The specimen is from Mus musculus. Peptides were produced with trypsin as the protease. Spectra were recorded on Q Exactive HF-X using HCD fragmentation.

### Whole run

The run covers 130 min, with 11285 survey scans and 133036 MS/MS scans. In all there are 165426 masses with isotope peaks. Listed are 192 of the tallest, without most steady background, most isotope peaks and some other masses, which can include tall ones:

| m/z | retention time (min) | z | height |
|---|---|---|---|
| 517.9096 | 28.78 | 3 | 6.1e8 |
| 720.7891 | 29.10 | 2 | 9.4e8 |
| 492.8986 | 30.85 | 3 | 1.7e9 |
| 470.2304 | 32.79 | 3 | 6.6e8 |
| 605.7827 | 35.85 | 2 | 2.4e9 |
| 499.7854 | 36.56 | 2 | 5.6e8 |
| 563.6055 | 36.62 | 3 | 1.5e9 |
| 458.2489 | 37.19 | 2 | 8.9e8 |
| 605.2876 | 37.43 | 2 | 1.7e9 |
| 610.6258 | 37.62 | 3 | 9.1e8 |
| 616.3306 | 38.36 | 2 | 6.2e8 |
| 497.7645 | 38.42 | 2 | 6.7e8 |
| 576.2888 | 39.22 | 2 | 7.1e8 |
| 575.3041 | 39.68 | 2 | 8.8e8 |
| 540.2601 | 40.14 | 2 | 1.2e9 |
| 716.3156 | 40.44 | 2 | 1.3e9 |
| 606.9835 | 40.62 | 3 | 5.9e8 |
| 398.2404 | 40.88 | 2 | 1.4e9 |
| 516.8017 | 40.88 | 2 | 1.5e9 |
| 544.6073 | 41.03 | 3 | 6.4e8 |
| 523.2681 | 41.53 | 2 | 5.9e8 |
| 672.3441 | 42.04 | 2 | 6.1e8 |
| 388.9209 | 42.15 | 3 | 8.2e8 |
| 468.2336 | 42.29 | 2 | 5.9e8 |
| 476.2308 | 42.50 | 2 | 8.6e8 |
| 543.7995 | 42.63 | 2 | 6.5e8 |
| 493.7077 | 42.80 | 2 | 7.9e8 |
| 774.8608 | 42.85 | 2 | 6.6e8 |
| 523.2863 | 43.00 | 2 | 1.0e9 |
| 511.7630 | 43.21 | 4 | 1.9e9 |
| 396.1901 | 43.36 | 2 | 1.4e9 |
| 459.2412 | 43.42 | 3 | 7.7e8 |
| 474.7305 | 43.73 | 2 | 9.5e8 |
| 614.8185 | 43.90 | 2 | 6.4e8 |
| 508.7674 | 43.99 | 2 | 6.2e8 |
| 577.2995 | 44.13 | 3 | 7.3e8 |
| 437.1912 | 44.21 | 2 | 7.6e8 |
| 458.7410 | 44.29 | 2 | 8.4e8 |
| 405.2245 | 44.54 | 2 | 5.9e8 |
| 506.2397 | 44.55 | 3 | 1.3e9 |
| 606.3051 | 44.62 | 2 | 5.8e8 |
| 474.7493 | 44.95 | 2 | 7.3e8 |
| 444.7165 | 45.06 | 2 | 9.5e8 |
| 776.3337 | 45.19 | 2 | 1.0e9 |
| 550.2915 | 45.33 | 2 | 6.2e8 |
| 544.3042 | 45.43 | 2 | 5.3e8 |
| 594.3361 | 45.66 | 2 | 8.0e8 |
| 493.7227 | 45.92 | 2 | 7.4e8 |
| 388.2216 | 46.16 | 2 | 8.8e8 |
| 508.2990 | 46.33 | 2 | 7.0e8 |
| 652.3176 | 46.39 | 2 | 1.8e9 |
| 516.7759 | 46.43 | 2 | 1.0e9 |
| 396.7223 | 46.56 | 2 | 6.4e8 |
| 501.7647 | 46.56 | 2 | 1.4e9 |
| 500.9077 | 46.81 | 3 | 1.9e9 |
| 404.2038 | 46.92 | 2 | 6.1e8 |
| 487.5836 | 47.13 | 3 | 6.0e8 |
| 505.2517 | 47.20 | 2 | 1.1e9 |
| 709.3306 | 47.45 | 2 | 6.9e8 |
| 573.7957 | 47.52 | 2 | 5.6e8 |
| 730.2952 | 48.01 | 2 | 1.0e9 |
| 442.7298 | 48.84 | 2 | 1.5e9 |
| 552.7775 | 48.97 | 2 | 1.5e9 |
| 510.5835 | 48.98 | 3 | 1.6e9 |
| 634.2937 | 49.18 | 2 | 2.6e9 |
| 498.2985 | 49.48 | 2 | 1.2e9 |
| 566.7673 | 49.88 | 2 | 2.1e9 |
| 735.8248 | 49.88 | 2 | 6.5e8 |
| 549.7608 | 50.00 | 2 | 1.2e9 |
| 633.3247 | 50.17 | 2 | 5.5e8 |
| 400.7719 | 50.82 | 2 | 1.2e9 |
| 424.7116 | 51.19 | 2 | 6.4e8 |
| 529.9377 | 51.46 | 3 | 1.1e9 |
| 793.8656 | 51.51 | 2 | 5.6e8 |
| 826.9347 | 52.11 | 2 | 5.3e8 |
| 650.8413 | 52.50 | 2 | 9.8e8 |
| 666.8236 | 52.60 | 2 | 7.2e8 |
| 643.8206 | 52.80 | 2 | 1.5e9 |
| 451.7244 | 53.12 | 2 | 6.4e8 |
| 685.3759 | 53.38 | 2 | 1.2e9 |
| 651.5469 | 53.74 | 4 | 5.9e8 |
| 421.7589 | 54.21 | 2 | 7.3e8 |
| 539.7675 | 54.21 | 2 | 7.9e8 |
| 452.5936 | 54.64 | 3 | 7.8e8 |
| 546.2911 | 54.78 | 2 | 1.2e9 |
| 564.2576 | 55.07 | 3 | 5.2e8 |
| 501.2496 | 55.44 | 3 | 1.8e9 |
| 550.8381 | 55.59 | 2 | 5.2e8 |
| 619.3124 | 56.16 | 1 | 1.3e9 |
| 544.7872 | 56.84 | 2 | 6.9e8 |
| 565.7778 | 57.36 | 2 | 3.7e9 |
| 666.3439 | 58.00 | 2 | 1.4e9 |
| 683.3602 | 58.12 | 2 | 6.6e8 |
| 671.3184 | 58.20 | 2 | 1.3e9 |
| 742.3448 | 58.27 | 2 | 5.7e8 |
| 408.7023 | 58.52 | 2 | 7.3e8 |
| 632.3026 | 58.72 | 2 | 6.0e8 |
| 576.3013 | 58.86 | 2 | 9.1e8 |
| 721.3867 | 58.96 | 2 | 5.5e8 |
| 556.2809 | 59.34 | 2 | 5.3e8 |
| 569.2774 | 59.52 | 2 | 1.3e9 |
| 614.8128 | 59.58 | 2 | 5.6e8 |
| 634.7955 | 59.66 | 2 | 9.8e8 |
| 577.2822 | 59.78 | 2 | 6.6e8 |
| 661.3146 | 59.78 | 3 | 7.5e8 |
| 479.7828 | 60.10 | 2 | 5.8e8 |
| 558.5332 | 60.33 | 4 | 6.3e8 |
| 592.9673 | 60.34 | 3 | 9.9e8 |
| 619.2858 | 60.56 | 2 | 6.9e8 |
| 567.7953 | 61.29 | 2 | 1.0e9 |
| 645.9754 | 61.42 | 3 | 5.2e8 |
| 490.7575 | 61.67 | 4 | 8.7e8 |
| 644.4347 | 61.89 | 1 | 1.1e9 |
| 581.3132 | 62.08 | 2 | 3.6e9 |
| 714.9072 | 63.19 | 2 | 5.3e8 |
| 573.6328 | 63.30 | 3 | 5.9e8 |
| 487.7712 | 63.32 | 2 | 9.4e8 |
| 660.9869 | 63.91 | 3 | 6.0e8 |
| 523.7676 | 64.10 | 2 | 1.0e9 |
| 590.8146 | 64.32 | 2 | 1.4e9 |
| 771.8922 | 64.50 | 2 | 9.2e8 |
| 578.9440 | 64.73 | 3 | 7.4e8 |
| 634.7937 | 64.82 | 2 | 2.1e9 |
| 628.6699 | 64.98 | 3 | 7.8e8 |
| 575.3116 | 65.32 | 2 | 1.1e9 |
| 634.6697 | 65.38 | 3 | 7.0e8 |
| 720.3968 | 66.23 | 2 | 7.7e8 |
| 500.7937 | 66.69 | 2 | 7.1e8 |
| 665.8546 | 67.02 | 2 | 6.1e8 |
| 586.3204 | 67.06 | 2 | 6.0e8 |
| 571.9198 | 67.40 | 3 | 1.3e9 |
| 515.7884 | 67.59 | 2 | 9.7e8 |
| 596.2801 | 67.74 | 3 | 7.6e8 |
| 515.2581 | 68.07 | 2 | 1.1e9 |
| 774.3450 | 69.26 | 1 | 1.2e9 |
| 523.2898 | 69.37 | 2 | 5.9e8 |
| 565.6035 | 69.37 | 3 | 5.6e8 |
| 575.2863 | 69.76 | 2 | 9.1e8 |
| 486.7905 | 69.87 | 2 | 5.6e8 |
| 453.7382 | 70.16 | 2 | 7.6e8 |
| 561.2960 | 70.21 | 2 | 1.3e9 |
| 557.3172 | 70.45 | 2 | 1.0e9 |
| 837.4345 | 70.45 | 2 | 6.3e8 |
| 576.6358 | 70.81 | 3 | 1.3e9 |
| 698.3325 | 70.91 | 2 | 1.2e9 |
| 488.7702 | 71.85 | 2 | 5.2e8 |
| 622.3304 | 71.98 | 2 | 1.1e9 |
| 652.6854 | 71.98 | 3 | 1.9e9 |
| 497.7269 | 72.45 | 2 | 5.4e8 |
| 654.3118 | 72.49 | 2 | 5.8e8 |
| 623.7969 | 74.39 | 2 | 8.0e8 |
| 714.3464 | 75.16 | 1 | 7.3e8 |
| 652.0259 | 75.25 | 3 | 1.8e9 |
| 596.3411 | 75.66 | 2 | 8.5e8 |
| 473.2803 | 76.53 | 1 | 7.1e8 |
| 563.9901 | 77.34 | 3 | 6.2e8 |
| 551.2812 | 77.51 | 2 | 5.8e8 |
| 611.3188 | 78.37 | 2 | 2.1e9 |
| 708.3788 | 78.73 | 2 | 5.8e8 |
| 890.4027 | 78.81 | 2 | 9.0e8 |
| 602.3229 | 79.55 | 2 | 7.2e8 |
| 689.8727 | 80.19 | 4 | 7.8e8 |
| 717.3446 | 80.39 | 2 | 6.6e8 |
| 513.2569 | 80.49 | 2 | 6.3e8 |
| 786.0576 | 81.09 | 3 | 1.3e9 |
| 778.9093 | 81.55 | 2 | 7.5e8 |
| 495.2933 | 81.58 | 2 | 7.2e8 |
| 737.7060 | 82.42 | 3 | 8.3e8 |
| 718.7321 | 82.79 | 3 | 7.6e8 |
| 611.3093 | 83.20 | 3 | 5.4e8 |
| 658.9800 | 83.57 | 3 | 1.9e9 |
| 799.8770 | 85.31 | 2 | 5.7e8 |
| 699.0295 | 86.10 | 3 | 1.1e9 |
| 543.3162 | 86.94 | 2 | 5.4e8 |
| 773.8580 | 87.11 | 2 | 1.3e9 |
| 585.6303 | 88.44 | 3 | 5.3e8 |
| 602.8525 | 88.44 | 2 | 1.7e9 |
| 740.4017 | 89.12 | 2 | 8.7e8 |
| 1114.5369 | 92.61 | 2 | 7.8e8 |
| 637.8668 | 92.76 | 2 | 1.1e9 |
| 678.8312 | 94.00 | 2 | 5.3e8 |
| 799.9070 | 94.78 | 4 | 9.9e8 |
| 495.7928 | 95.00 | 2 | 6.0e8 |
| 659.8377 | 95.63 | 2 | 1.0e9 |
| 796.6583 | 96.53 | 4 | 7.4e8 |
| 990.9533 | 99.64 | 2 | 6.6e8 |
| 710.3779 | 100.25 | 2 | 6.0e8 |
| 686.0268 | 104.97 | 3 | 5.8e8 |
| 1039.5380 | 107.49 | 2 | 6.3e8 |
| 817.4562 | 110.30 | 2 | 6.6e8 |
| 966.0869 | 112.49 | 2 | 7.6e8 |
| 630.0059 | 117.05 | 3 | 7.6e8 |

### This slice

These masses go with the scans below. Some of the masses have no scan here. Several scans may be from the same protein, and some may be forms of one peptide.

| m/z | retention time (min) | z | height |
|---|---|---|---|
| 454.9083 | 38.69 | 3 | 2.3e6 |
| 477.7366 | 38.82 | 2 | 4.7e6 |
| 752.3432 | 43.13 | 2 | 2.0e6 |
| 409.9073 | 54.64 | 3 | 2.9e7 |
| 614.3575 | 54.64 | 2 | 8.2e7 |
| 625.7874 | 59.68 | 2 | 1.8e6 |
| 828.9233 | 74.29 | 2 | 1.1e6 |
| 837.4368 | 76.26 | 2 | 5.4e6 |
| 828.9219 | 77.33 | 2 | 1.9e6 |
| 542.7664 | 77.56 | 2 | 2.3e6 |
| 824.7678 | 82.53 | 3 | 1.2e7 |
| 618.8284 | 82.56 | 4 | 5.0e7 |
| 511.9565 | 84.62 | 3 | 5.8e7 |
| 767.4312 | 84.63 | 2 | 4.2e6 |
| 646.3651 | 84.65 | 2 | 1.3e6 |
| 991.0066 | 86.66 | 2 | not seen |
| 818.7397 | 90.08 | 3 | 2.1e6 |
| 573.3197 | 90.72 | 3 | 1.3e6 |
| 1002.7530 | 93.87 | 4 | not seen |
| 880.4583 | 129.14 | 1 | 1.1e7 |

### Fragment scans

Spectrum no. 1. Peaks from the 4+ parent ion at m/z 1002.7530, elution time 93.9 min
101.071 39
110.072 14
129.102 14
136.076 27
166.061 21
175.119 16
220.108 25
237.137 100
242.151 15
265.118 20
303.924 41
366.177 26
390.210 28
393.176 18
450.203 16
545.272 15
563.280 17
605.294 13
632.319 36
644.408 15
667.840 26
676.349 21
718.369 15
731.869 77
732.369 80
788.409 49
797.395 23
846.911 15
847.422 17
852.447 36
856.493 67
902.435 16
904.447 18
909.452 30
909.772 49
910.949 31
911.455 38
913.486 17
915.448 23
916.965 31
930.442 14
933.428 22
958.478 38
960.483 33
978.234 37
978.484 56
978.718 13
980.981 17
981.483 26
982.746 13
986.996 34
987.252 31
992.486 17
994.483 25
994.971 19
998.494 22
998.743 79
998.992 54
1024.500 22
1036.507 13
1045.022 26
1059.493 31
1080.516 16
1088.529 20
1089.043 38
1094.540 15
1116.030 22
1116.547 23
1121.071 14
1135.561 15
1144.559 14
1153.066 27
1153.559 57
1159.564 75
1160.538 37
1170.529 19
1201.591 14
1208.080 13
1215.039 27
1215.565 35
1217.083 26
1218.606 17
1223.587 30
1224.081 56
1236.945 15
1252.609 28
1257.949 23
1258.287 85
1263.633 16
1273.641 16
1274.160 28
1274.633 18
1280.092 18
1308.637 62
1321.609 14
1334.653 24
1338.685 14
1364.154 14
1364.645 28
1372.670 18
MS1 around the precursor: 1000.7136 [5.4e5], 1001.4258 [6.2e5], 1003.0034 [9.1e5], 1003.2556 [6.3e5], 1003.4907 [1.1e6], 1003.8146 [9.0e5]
Peptide: VHEEEIRELQAQLQEQQVQVEM[Oxidation]DMSKPDLTAALR
How sure: 50%
Also possible: VHEEEIRELQAQLQEQQVQVEMDM[Oxidation]SKPDLTAALR, probability 45%
Same sequence; the site is what is uncertain.
Source protein: Desmin (Des, P31001)
Peaks accounted for, taking the likeliest candidate:
m/z 175.12: y1
m/z 644.41: y6
m/z 856.49: y8
m/z 797.40: y14++
m/z 846.91: y15++
m/z 910.95: y16++
m/z 960.48: y17++
m/z 1024.50: y18++
m/z 1088.53: y19++
m/z 1153.07: y20++
m/z 1217.08: y21++
m/z 1273.64: y22++
m/z 958.48: y25+++
m/z 911.46: y31++++
m/z 1257.95: y32+++
m/z 237.14: b2
m/z 366.18: b3
m/z 1135.56: b9
m/z 1263.63: b10
m/z 632.32: b10++
m/z 1334.65: b11
m/z 667.84: b11++
m/z 731.87: b12++
m/z 788.41: b13++
m/z 852.45: b14++
m/z 916.97: b15++
m/z 980.98: b16++
m/z 1045.02: b17++
m/z 1094.54: b18++
m/z 902.44: y16-NH3++
m/z 1144.56: y20-NH3++
m/z 1208.08: y21-H2O++
m/z 1364.15: y24-H2O++
m/z 1364.65: y24-NH3++
m/z 1036.51: b17-NH3++
m/z 998.49: precursor-NH3++++
m/z 101.07: immonium Q
m/z 110.07: immonium H
m/z 732.37: b12++ 13C
m/z 981.48: b16++ 13C
m/z 998.74: precursor-NH3++++ 13C
m/z 998.99: precursor-NH3++++ 13C2
m/z 1153.56: y20++ 13C
m/z 1258.29: y32+++ 13C

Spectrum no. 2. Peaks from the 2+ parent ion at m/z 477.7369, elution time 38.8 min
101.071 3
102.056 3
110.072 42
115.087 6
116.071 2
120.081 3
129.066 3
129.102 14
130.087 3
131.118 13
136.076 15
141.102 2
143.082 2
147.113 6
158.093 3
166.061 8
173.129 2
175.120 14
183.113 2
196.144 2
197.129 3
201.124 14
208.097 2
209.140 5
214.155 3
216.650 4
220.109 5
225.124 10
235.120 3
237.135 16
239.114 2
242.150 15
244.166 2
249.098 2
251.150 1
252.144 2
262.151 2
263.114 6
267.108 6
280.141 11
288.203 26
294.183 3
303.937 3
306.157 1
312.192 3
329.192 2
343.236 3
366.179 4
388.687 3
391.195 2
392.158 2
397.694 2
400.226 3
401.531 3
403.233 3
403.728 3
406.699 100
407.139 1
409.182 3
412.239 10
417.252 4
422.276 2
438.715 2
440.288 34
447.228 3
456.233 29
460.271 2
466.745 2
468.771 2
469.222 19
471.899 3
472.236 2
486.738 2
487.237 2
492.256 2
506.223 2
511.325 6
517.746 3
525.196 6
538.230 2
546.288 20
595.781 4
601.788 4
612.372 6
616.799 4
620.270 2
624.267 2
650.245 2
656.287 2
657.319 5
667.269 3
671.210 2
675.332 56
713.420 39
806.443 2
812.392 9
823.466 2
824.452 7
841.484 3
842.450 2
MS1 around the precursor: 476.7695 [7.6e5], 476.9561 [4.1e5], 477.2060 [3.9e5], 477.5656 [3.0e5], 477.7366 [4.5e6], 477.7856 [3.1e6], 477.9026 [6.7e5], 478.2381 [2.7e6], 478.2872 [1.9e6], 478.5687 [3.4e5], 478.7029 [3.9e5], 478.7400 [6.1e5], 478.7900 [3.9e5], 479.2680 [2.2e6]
Peptide: [Carbamyl]-VHEEEIR
How sure: 90%
Source protein: Desmin (Des, P31001)
Peaks accounted for:
m/z 175.12: y1
m/z 288.20: y2
m/z 546.29: y4
m/z 675.33: y5
m/z 812.39: y6
m/z 406.70: y6++
m/z 143.08: b1
m/z 280.14: b2
m/z 409.18: b3
m/z 538.23: b4
m/z 667.27: b5
m/z 158.09: y1-NH3
m/z 657.32: y5-H2O
m/z 397.69: y6-H2O++
m/z 115.09: a1
m/z 252.14: a2
m/z 469.22: precursor-NH3++
m/z 239.11: int HE-CO
m/z 249.10: int HE-H2O
m/z 267.11: int HE
m/z 525.20: int HEEE
m/z 102.06: immonium E
m/z 110.07: immonium H

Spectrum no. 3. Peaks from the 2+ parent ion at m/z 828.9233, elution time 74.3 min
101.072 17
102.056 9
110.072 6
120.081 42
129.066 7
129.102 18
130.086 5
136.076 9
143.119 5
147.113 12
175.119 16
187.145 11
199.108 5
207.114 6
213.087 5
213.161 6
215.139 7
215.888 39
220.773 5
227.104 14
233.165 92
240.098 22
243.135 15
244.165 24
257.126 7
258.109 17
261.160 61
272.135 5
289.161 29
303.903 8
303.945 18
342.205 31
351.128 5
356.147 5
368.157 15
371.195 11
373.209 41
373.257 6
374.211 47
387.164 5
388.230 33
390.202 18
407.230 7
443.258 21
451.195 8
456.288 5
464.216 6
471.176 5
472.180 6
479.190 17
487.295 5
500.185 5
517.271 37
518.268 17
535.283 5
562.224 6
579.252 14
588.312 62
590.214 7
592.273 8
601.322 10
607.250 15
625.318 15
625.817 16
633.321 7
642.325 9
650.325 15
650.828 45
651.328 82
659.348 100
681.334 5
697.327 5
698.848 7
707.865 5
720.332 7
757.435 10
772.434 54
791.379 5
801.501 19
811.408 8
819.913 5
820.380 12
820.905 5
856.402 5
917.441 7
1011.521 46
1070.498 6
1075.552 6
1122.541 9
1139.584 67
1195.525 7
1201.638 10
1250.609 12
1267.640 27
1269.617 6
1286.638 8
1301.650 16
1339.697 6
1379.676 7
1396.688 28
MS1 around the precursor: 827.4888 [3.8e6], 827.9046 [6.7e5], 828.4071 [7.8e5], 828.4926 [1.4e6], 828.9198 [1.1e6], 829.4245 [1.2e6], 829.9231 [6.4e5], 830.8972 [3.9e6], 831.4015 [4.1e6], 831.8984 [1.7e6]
Peptide: FLEQQN[Ammonia-loss]AALAAEVNR
How sure: 70%
Source protein: Desmin (Des, P31001), if the peptide is right
Peaks accounted for:
m/z 175.12: y1
m/z 289.16: y2
m/z 388.23: y3
m/z 517.27: y4
m/z 588.31: y5
m/z 659.35: y6
m/z 772.43: y7
m/z 1011.52: y10
m/z 1139.58: y11
m/z 1267.64: y12
m/z 1396.69: y13
m/z 698.85: y13++
m/z 261.16: b2
m/z 390.20: b3
m/z 518.27: b4
m/z 1269.62: b12
m/z 272.14: y2-NH3
m/z 642.33: y6-NH3
m/z 1250.61: y12-NH3
m/z 625.32: y12-H2O++
m/z 625.82: y12-NH3++
m/z 1379.68: y13-NH3
m/z 233.17: a2
m/z 819.91: precursor-H2O++
m/z 215.14: int LE-CO
m/z 240.10: int N[Ammonia-loss]AA
m/z 243.14: int LE
m/z 257.13: int QQ
m/z 258.11: int EQ
m/z 368.16: int QN[Ammonia-loss]AA
m/z 371.20: int LEQ
m/z 101.07: immonium Q
m/z 102.06: immonium E
m/z 120.08: immonium F

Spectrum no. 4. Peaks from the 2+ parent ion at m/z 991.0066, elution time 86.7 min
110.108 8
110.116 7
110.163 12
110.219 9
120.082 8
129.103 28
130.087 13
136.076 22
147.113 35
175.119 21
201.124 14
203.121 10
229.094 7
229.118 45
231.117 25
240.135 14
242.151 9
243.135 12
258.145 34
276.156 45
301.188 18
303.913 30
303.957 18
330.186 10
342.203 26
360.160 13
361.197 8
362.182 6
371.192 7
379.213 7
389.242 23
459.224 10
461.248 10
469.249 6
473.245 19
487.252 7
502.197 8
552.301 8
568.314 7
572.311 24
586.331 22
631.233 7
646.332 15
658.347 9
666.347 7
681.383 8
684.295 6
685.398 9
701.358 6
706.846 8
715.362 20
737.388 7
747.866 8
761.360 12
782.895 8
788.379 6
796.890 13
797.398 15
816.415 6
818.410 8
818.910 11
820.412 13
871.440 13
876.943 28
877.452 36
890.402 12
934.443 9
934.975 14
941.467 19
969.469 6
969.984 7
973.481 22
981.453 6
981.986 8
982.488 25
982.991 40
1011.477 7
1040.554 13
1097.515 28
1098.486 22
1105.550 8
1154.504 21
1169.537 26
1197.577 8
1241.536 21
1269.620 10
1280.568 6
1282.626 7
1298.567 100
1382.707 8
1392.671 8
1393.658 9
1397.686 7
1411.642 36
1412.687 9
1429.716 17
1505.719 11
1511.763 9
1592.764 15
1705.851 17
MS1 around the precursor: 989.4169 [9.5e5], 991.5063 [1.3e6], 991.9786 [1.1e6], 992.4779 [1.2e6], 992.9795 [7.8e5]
Peptide: VELQELNDRFANYIEK
How sure: 99%
Source protein: Desmin (Des, P31001)
Peaks accounted for:
m/z 147.11: y1
m/z 276.16: y2
m/z 389.24: y3
m/z 552.30: y4
m/z 666.35: y5
m/z 737.39: y6
m/z 1040.55: y8
m/z 1269.62: y10
m/z 1382.71: y11
m/z 1511.76: y12
m/z 820.41: y13++
m/z 876.94: y14++
m/z 229.12: b2
m/z 342.20: b3
m/z 941.47: b8
m/z 658.35: b11++
m/z 1429.72: b12
m/z 715.36: b12++
m/z 1592.76: b13
m/z 796.89: b13++
m/z 1705.85: b14
m/z 129.10: y1-H2O
m/z 130.09: y1-NH3
m/z 258.15: y2-H2O
m/z 747.87: y12-NH3++
m/z 1412.69: b12-NH3
m/z 706.85: b12-NH3++
m/z 788.38: b13-NH3++
m/z 201.12: a2
m/z 981.99: precursor-H2O++
m/z 982.49: precursor-NH3++
m/z 371.19: int ELQ
m/z 120.08: immonium F
m/z 136.08: immonium Y
m/z 797.40: b13++ 13C
m/z 877.45: y14++ 13C
m/z 982.99: precursor-NH3++ 13C

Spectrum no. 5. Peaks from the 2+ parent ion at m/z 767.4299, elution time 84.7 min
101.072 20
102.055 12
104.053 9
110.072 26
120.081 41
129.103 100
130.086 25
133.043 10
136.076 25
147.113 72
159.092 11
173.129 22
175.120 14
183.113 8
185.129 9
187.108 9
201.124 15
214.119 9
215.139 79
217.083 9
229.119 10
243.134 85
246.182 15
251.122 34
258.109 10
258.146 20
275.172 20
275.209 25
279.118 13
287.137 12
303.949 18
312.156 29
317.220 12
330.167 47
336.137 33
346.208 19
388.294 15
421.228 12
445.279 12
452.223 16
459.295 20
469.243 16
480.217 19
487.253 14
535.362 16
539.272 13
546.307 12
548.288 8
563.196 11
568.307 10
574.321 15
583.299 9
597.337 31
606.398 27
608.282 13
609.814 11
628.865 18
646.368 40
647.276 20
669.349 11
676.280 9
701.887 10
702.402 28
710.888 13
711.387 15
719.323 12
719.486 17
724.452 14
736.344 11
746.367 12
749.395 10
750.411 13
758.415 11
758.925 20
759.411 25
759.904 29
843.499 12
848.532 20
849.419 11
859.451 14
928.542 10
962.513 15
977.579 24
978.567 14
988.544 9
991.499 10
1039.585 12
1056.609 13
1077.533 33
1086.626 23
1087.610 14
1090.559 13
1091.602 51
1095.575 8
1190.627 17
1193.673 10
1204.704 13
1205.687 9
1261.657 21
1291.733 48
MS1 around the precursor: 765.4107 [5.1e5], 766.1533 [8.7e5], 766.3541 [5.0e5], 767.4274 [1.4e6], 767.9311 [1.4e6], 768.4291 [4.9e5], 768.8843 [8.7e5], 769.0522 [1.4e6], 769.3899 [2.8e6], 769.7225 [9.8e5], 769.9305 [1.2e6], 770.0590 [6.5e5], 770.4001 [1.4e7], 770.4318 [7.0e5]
Peptide: IESLNEEIAFLKK
How sure: 99%
Source protein: Desmin (Des, P31001)
Peaks accounted for:
m/z 147.11: y1
m/z 275.21: y2
m/z 388.29: y3
m/z 535.36: y4
m/z 606.40: y5
m/z 719.49: y6
m/z 848.53: y7
m/z 977.58: y8
m/z 1091.60: y9
m/z 546.31: y9++
m/z 1204.70: y10
m/z 1291.73: y11
m/z 646.37: y11++
m/z 710.89: y12++
m/z 243.13: b2
m/z 330.17: b3
m/z 129.10: y1-H2O
m/z 130.09: y1-NH3
m/z 701.89: y12-H2O++
m/z 312.16: b3-H2O
m/z 215.14: a2
m/z 758.42: precursor-H2O++
m/z 758.93: precursor-NH3++
m/z 102.06: immonium E
m/z 120.08: immonium F
m/z 711.39: y12++ 13C
Looks chimeric with: MFGIDKDAIVQAVK/2 at m/z 767.92, with y2 246.18, b2 279.12, y3 317.22, b3 336.14, y4 445.28, y8 843.50, b9 991.50, y10 1086.63, b10 1090.56

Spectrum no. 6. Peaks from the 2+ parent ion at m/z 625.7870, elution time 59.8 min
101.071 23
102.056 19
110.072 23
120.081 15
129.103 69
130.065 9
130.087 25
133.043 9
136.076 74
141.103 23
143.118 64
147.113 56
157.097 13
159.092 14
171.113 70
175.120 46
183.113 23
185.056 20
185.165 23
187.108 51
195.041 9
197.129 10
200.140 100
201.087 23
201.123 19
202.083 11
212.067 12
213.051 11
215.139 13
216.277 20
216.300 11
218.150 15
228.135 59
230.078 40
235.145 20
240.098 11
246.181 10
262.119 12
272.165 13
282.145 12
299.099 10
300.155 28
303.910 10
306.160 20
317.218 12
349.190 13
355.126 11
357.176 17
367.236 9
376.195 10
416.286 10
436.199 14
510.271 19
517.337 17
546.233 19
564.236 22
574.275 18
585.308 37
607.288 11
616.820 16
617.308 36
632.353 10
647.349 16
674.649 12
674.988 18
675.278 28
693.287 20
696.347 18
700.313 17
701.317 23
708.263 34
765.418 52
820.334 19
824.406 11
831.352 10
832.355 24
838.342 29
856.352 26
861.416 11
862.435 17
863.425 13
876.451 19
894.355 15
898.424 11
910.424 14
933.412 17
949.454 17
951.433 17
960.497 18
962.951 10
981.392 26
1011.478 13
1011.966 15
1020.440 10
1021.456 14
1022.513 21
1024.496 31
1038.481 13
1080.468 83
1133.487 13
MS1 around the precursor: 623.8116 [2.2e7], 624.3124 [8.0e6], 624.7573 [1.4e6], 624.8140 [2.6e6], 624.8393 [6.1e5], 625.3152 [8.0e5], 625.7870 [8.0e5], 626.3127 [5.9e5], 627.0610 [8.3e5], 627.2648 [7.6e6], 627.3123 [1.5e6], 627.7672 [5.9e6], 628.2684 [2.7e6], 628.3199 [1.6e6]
Peptide: none found

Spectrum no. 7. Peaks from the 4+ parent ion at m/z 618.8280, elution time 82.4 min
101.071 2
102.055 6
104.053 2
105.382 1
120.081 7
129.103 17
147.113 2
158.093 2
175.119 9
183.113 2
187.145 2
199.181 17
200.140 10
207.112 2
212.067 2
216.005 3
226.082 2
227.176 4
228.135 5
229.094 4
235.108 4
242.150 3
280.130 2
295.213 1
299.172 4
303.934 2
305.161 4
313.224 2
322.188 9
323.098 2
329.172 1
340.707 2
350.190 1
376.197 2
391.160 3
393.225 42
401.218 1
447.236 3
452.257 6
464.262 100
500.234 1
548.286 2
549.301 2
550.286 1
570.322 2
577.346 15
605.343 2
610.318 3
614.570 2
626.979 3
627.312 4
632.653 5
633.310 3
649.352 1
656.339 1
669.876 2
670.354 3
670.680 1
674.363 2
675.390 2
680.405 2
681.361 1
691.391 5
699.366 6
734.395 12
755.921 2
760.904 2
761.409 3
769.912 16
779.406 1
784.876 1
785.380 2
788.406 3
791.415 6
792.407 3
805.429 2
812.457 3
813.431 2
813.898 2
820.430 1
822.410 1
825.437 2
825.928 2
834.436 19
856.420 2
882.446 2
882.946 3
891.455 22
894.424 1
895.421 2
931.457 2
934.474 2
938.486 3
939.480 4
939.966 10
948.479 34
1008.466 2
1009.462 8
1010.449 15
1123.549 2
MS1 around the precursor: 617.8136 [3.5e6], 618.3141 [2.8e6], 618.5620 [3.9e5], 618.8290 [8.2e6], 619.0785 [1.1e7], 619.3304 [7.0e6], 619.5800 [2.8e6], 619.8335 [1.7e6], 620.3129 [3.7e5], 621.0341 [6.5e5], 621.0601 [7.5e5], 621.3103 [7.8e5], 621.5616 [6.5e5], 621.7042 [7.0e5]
Peptide: AKLQEEIQLREEAENNLAAFR
How sure: 99%
Source protein: Desmin (Des, P31001)
Peaks accounted for:
m/z 175.12: y1
m/z 322.19: y2
m/z 393.23: y3
m/z 464.26: y4
m/z 577.35: y5
m/z 691.39: y6
m/z 805.43: y7
m/z 934.47: y8
m/z 200.14: b2
m/z 313.22: b3
m/z 570.32: b5
m/z 699.37: b6
m/z 350.19: b6++
m/z 812.46: b7
m/z 669.88: b11++
m/z 734.40: b12++
m/z 769.91: b13++
m/z 834.44: b14++
m/z 891.46: b15++
m/z 948.48: b16++
m/z 632.65: b16+++
m/z 670.35: b17+++
m/z 158.09: y1-NH3
m/z 305.16: y2-NH3
m/z 376.20: y3-NH3
m/z 447.24: y4-NH3
m/z 674.36: y6-NH3
m/z 788.41: y7-NH3
m/z 822.41: y14-NH3++
m/z 183.11: b2-NH3
m/z 295.21: b3-H2O
m/z 681.36: b6-H2O
m/z 760.90: b13-H2O++
m/z 825.44: b14-H2O++
m/z 825.93: b14-NH3++
m/z 882.45: b15-H2O++
m/z 882.95: b15-NH3++
m/z 939.48: b16-H2O++
m/z 939.97: b16-NH3++
m/z 614.57: precursor-NH3++++
m/z 228.14: int NL
m/z 229.09: int NN
m/z 242.15: int LQ
m/z 299.17: int NLA
m/z 500.23: int LQEE
m/z 101.07: immonium Q
m/z 102.06: immonium E
m/z 120.08: immonium F
m/z 761.41: b13-H2O++ 13C

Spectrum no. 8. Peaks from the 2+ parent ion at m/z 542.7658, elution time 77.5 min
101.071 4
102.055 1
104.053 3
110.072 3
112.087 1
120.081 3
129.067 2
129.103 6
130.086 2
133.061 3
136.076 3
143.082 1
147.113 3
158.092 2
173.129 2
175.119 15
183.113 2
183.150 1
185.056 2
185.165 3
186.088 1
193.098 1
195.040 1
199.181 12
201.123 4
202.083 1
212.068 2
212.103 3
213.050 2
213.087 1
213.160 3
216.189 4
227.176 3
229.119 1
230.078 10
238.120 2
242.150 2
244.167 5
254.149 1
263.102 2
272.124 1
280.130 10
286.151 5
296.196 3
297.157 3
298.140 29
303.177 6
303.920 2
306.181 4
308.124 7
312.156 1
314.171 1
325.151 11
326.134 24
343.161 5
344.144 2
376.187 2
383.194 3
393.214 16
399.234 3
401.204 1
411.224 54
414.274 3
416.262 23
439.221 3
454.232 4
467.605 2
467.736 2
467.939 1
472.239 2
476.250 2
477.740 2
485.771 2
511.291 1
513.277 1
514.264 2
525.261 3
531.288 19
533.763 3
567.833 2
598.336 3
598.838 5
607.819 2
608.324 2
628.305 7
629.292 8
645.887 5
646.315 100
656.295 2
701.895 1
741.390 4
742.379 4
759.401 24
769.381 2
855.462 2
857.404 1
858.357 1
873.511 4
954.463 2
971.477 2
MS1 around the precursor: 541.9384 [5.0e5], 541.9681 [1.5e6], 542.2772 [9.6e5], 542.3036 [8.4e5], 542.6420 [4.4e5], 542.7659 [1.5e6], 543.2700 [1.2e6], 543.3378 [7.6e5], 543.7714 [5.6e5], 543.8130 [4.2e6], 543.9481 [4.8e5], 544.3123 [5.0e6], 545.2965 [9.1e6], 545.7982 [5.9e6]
Peptide: no peptide assigned

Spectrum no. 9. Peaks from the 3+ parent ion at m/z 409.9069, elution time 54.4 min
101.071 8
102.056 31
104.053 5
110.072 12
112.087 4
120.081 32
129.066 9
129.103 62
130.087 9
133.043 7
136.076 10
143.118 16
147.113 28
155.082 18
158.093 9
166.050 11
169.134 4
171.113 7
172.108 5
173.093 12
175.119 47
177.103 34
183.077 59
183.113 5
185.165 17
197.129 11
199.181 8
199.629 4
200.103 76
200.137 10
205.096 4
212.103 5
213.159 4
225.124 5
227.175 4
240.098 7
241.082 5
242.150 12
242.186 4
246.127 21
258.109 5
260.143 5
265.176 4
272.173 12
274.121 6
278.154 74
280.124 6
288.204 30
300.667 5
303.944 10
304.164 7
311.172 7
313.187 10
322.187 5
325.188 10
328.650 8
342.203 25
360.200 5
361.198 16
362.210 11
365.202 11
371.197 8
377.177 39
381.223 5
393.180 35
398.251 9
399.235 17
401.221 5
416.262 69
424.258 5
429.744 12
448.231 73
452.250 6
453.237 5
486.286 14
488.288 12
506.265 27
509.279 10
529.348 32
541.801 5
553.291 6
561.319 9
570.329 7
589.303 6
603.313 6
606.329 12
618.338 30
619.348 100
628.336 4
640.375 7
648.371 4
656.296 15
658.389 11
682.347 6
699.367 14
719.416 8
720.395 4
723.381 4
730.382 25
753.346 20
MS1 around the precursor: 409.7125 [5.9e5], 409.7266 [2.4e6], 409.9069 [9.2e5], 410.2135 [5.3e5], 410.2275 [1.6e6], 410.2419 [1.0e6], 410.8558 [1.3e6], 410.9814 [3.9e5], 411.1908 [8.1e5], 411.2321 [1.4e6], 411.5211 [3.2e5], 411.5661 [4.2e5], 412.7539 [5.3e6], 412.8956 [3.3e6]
Against scan 7, this peptide measures about 1244.58 Da lighter. The peaks in common include scan 7's b2, b5, b6 and y1.
Peptide: AKLQEEIQLR
How sure: 98%
Source protein: Desmin (Des, P31001)
Peaks accounted for:
m/z 175.12: y1
m/z 288.20: y2
m/z 416.26: y3
m/z 529.35: y4
m/z 265.18: y4++
m/z 658.39: y5
m/z 200.14: b2
m/z 570.33: b5
m/z 699.37: b6
m/z 158.09: y1-NH3
m/z 398.25: y3-H2O
m/z 399.24: y3-NH3
m/z 640.38: y5-H2O
m/z 183.11: b2-NH3
m/z 424.26: b4-NH3
m/z 682.35: b6-NH3
m/z 101.07: immonium Q
m/z 102.06: immonium E
m/z 112.09: immonium R-NH3

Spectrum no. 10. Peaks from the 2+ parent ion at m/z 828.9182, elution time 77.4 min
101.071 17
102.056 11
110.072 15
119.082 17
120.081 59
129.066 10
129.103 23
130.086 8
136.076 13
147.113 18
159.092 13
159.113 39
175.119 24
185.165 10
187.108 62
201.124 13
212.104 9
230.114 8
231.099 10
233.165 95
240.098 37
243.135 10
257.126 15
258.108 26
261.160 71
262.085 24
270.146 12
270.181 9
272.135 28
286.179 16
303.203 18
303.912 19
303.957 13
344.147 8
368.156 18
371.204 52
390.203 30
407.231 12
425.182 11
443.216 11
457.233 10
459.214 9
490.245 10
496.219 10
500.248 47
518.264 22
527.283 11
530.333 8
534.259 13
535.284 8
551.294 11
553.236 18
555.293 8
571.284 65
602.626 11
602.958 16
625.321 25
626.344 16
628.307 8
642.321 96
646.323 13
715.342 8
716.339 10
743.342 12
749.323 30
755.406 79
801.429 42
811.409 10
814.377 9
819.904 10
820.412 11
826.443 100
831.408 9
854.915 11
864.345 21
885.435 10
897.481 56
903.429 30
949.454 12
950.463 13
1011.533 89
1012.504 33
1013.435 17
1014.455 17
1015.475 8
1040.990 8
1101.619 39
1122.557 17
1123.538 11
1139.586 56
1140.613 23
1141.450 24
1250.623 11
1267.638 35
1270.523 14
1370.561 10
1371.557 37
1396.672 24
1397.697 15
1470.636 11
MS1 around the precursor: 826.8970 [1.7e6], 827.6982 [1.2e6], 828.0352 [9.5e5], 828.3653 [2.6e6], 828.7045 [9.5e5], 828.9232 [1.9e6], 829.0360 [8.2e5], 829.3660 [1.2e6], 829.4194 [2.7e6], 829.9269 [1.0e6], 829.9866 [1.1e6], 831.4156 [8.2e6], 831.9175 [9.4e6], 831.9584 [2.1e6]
Peptide: FLEQQNAALAAEVN[Ammonia-loss]R
How sure: 75%
Source protein: Desmin (Des, P31001), if the peptide is right
Peaks accounted for:
m/z 175.12: y1
m/z 272.14: y2
m/z 371.20: y3
m/z 500.25: y4
m/z 571.28: y5
m/z 642.32: y6
m/z 755.41: y7
m/z 826.44: y8
m/z 897.48: y9
m/z 1011.53: y10
m/z 1139.59: y11
m/z 1267.64: y12
m/z 1396.67: y13
m/z 261.16: b2
m/z 390.20: b3
m/z 518.26: b4
m/z 646.32: b5
m/z 831.41: b7
m/z 1122.56: y11-NH3
m/z 1250.62: y12-NH3
m/z 625.32: y12-H2O++
m/z 628.31: b5-H2O
m/z 743.34: b6-NH3
m/z 814.38: b7-NH3
m/z 233.17: a2
m/z 820.41: precursor-NH3++
m/z 230.11: int EQ-CO
m/z 240.10: int EQ-H2O
m/z 243.14: int LE
m/z 257.13: int QQ
m/z 258.11: int EQ
m/z 101.07: immonium Q
m/z 102.06: immonium E
m/z 120.08: immonium F

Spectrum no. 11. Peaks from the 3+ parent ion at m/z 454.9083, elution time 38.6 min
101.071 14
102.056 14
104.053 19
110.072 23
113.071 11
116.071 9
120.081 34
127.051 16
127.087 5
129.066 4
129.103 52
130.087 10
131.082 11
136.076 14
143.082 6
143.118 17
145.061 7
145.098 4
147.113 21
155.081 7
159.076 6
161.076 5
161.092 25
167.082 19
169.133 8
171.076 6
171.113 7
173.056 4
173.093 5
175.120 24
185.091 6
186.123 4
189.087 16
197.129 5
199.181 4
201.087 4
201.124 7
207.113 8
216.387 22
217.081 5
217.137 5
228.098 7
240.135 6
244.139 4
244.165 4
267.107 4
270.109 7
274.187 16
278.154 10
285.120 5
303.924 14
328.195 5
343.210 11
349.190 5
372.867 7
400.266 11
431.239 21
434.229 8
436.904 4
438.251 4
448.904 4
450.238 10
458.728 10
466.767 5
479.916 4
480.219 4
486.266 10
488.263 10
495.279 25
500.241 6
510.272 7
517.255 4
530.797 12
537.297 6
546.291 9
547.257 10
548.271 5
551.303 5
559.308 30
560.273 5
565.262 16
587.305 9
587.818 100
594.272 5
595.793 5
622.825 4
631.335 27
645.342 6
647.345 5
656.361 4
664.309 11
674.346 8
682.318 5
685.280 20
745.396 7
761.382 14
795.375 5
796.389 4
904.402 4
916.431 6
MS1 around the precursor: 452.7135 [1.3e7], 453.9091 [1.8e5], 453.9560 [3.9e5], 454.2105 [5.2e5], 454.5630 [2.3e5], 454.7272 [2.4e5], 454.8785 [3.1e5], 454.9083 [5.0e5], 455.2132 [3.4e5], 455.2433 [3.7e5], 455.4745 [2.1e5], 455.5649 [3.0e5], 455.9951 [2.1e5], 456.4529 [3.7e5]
Peptide: TSGGAGGLGSLRSSR
How sure: 99%
Source protein: Desmin (Des, P31001)
Peaks accounted for:
m/z 175.12: y1
m/z 466.77: y9++
m/z 495.28: y10++
m/z 530.80: y11++
m/z 559.31: y12++
m/z 587.82: y13++
m/z 631.34: y14++
m/z 189.09: b2
m/z 244.14: y2-H2O
m/z 488.26: y4-NH3
m/z 745.40: y7-NH3
m/z 622.83: y14-NH3++
m/z 171.08: b2-H2O
m/z 228.10: b3-H2O
m/z 285.12: b4-H2O
m/z 161.09: a2
m/z 448.90: precursor-H2O+++

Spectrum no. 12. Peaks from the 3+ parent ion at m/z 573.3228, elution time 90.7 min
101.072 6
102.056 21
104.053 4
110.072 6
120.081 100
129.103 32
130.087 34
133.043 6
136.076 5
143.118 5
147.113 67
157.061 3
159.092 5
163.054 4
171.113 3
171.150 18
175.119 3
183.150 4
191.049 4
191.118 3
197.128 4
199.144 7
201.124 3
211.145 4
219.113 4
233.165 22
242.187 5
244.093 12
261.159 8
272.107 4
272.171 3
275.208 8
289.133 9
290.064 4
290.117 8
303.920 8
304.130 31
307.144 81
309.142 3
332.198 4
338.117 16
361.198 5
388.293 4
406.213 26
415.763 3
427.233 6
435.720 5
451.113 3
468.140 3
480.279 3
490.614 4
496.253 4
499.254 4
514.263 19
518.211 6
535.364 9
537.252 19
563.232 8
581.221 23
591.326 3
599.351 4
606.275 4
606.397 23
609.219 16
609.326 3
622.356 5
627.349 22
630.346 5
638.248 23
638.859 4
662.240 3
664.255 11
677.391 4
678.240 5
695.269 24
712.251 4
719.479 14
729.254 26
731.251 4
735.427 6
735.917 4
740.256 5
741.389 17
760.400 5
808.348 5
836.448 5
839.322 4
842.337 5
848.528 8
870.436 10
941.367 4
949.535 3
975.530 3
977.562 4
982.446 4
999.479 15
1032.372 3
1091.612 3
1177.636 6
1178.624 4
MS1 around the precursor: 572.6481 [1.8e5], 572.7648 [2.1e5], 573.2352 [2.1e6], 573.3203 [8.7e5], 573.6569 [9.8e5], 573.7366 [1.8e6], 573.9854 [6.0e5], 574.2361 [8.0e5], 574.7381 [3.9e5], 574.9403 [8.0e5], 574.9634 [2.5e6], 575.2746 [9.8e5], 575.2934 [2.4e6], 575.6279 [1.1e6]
Compared with scan 5, the neutral mass is about 184.10 Da heavier. Shared peaks include that scan's y2, y3, y4, y5, y6, y7, y8 and y9. Moved by the same mass: scan 5's b2 to 427.23 (b3 here), b3 to 514.26 (b4 here).
Peptide: [Formyl]-RIESLNEEIAFLKK
How sure: 85%
Source protein: Desmin (Des, P31001)
Peaks accounted for:
m/z 147.11: y1
m/z 275.21: y2
m/z 388.29: y3
m/z 535.36: y4
m/z 606.40: y5
m/z 719.48: y6
m/z 848.53: y7
m/z 977.56: y8
m/z 1091.61: y9
m/z 427.23: b3
m/z 514.26: b4
m/z 627.35: b5
m/z 741.39: b6
m/z 870.44: b7
m/z 435.72: b7++
m/z 999.48: b8
m/z 129.10: y1-H2O
m/z 130.09: y1-NH3
m/z 415.76: y7-H2O++
m/z 480.28: y8-H2O++
m/z 496.25: b4-H2O
m/z 982.45: b8-NH3
m/z 599.35: a5
m/z 332.20: int IAF
m/z 102.06: immonium E
m/z 120.08: immonium F

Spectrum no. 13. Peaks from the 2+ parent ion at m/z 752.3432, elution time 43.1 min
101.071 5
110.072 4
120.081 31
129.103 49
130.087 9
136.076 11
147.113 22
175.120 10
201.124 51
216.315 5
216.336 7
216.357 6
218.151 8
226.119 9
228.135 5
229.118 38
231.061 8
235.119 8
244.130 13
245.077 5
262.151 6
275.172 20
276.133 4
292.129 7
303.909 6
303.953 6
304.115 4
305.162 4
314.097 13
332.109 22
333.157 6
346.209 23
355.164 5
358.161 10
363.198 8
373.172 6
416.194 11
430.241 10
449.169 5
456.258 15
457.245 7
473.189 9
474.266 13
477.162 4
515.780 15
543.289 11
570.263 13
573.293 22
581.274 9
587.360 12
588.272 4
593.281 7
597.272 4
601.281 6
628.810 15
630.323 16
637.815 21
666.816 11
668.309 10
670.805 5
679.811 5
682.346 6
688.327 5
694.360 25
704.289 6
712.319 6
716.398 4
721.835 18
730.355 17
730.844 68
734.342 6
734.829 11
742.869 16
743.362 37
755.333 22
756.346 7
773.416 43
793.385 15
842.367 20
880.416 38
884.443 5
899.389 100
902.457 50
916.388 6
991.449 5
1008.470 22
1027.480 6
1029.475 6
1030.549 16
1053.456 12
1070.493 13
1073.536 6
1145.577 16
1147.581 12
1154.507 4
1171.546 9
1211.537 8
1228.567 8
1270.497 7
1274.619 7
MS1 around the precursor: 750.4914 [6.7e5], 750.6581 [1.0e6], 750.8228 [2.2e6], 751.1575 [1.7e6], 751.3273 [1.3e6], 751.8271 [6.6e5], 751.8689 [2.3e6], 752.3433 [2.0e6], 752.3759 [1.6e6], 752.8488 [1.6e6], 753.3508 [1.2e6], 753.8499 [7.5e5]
Peptide: AGFGTK[Carbamyl]GSSSSMTSR
How sure: 90%
Source protein: Desmin (Des, P31001)
Peaks accounted for:
m/z 175.12: y1
m/z 262.15: y2
m/z 363.20: y3
m/z 581.27: y5
m/z 668.31: y6
m/z 755.33: y7
m/z 842.37: y8
m/z 899.39: y9
m/z 1070.49: y10
m/z 1171.55: y11
m/z 1228.57: y12
m/z 688.33: y13++
m/z 276.13: b3
m/z 333.16: b4
m/z 1053.46: y10-NH3
m/z 1154.51: y11-NH3
m/z 1211.54: y12-NH3
m/z 679.81: y13-NH3++
m/z 416.19: b5-H2O
m/z 588.27: b6-NH3
m/z 101.07: a2
m/z 305.16: a4
m/z 120.08: immonium F

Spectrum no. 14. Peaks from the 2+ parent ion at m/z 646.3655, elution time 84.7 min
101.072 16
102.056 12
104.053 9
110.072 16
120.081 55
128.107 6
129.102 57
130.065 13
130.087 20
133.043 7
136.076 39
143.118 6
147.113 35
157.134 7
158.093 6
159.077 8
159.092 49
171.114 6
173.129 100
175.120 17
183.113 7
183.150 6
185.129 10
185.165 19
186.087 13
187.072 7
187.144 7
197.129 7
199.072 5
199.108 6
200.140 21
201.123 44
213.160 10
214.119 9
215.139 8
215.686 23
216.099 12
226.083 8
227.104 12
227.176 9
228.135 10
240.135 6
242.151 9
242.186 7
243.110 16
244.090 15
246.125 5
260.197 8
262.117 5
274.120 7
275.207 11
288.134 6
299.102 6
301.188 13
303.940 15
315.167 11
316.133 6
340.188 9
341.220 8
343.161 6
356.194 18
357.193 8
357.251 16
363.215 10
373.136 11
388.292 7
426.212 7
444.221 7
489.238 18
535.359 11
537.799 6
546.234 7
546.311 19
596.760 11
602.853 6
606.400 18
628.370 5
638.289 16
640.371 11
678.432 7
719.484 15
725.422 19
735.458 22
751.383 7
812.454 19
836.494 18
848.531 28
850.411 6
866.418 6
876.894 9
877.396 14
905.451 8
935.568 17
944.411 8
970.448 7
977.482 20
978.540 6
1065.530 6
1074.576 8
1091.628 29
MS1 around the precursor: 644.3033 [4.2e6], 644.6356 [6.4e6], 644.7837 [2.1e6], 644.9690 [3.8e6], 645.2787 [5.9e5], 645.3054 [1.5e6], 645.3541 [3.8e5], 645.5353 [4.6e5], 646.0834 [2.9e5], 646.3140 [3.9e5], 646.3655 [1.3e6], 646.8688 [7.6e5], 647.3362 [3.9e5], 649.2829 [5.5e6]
Against scan 5, this peptide measures about 242.13 Da lighter. Shared peaks include that scan's y1, y2, y3, y4, y5, y6, y7 and y9++.
Peptide: SLNEEIAFLKK
How sure: 99%
Source protein: Desmin (Des, P31001)
Peaks accounted for:
m/z 147.11: y1
m/z 275.21: y2
m/z 388.29: y3
m/z 535.36: y4
m/z 606.40: y5
m/z 719.48: y6
m/z 848.53: y7
m/z 546.31: y9++
m/z 602.85: y10++
m/z 201.12: b2
m/z 315.17: b3
m/z 129.10: y1-H2O
m/z 130.09: y1-NH3
m/z 1074.58: y9-NH3
m/z 537.80: y9-NH3++
m/z 183.11: b2-H2O
m/z 173.13: a2
m/z 373.14: int NEE
m/z 102.06: immonium E
m/z 120.08: immonium F

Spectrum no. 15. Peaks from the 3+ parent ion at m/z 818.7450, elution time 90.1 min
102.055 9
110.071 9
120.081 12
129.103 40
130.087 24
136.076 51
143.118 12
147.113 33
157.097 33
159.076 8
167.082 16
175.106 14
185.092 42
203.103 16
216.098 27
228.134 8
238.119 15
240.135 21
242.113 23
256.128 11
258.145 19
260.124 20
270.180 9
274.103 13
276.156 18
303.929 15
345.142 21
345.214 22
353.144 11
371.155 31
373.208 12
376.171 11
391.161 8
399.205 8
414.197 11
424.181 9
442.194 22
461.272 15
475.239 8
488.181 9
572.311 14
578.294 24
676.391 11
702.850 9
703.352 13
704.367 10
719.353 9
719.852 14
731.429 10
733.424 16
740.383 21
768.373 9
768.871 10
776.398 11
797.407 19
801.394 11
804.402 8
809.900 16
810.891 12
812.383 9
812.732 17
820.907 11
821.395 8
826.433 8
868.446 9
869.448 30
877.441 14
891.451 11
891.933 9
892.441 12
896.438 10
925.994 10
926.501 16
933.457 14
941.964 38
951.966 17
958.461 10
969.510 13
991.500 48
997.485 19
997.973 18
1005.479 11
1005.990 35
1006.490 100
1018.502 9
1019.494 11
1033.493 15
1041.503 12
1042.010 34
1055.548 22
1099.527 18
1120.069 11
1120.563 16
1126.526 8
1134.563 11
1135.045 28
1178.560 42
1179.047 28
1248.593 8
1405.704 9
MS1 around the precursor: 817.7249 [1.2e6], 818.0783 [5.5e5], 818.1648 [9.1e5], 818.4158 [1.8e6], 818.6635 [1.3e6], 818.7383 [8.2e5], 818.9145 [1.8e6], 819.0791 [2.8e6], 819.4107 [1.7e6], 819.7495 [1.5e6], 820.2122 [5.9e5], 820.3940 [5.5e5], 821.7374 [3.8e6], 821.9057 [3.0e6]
Against scan 4, the neutral mass is about 473.21 Da heavier. Shared peaks include that scan's y1 and y2. Moved by the same mass, divided by the ion's charge: that scan's b12++ to 951.97 (b16++ here), b13++ to 1033.49 (b17++ here).
Peptide: TNEKVELQELN[Deamidated]DRFANYIEK
How sure: 75%
Also possible: TNEKVELQ[Deamidated]ELNDRFANYIEK, probability 10%; TNEKVELQELNDRFAN[Deamidated]YIEK, probability 10%
Same sequence; the site is what is uncertain.
Source protein: Desmin (Des, P31001)
Peaks accounted for, taking the likeliest candidate:
m/z 147.11: y1
m/z 276.16: y2
m/z 578.29: y9++
m/z 820.91: y13++
m/z 877.44: y14++
m/z 941.96: y15++
m/z 991.50: y16++
m/z 1055.55: y17++
m/z 1120.07: y18++
m/z 216.10: b2
m/z 345.14: b3
m/z 572.31: b5
m/z 951.97: b16++
m/z 1033.49: b17++
m/z 129.10: y1-H2O
m/z 130.09: y1-NH3
m/z 258.15: y2-H2O
m/z 812.38: y13-NH3++
m/z 868.45: y14-H2O++
m/z 933.46: y15-NH3++
m/z 797.41: b7-NH3
m/z 399.21: b7-NH3++
m/z 102.06: immonium E
m/z 120.08: immonium F
m/z 136.08: immonium Y
m/z 1120.56: y18++ 13C

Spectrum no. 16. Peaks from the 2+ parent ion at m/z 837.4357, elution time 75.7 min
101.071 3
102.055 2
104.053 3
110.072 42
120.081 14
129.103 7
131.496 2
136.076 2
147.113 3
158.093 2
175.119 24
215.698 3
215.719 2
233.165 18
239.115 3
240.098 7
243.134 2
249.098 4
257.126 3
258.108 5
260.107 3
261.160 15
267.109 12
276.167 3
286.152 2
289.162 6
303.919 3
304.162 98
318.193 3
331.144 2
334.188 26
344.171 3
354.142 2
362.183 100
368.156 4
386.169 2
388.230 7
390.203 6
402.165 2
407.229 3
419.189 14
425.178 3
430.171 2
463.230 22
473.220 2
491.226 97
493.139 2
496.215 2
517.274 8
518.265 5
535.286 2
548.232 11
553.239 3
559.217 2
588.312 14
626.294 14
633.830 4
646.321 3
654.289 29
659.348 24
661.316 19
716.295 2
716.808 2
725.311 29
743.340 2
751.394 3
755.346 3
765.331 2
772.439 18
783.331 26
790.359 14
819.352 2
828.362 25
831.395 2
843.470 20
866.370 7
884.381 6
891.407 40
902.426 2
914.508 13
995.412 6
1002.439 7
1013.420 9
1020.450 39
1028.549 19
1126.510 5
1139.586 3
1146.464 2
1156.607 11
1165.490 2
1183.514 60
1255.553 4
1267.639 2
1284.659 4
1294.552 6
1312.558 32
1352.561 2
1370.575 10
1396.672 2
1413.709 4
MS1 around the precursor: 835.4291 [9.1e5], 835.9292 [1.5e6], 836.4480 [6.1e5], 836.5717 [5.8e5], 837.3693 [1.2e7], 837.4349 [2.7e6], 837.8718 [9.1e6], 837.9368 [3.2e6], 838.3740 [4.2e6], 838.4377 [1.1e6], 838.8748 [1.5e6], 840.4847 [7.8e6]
Peptide: FLEQQNAALAAEVNR
How sure: 99%
Source protein: Desmin (Des, P31001)
Peaks accounted for:
m/z 175.12: y1
m/z 289.16: y2
m/z 388.23: y3
m/z 517.27: y4
m/z 588.31: y5
m/z 659.35: y6
m/z 772.44: y7
m/z 843.47: y8
m/z 914.51: y9
m/z 1028.55: y10
m/z 1156.61: y11
m/z 1284.66: y12
m/z 1413.71: y13
m/z 261.16: b2
m/z 390.20: b3
m/z 518.27: b4
m/z 646.32: b5
m/z 831.40: b7
m/z 158.09: y1-NH3
m/z 1267.64: y12-NH3
m/z 633.83: y12-H2O++
m/z 1396.67: y13-NH3
m/z 743.34: b6-NH3
m/z 1139.59: b11-H2O
m/z 233.17: a2
m/z 257.13: int NAA
m/z 368.16: int EQQ-H2O
m/z 386.17: int EQQ
m/z 101.07: immonium Q
m/z 102.06: immonium E
m/z 120.08: immonium F

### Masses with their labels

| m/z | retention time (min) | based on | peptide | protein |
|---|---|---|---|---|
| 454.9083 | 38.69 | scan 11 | TSGGAGGLGSLRSSR | Des |
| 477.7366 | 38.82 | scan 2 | [Carbamyl]-VHEEEIR | Des |
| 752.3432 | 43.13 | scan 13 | AGFGTK[Carbamyl]GSSSSMTSR | Des |
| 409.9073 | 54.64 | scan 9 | AKLQEEIQLR | Des |
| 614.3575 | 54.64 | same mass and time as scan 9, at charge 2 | AKLQEEIQLR | Des |
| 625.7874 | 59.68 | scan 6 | not assigned | - |
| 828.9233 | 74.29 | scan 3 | FLEQQN[Ammonia-loss]AALAAEVNR (uncertain) | Des, if the peptide is right |
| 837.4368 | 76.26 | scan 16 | FLEQQNAALAAEVNR | Des |
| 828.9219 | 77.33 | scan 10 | FLEQQNAALAAEVN[Ammonia-loss]R (uncertain) | Des, if the peptide is right |
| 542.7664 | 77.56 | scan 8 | not assigned | - |
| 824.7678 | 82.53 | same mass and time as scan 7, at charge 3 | AKLQEEIQLREEAENNLAAFR | Des |
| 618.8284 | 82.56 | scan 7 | AKLQEEIQLREEAENNLAAFR | Des |
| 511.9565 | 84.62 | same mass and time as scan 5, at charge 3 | IESLNEEIAFLKK | Des |
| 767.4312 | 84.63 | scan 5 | IESLNEEIAFLKK | Des |
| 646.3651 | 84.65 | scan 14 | SLNEEIAFLKK | Des |
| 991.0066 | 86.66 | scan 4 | VELQELNDRFANYIEK | Des |
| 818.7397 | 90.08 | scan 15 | TNEKVELQELN[Deamidated]DRFANYIEK (site uncertain) | Des |
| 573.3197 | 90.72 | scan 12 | [Formyl]-RIESLNEEIAFLKK | Des |
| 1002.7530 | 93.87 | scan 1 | VHEEEIRELQAQLQEQQVQVEM[Oxidation]DMSKPDLTAALR (site uncertain) | Des |
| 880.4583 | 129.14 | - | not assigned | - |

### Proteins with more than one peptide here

- Scans 1, 2, 4, 5, 7, 9, 11, 12, 13, 14, 15 and 16: 12 peptides of Desmin (Des, P31001). These scans cover residues 38-52, 59-73, 105-124, 127-141, 191-211 and 227-274 of its 469 residues. Scans 3 and 10 may belong here too.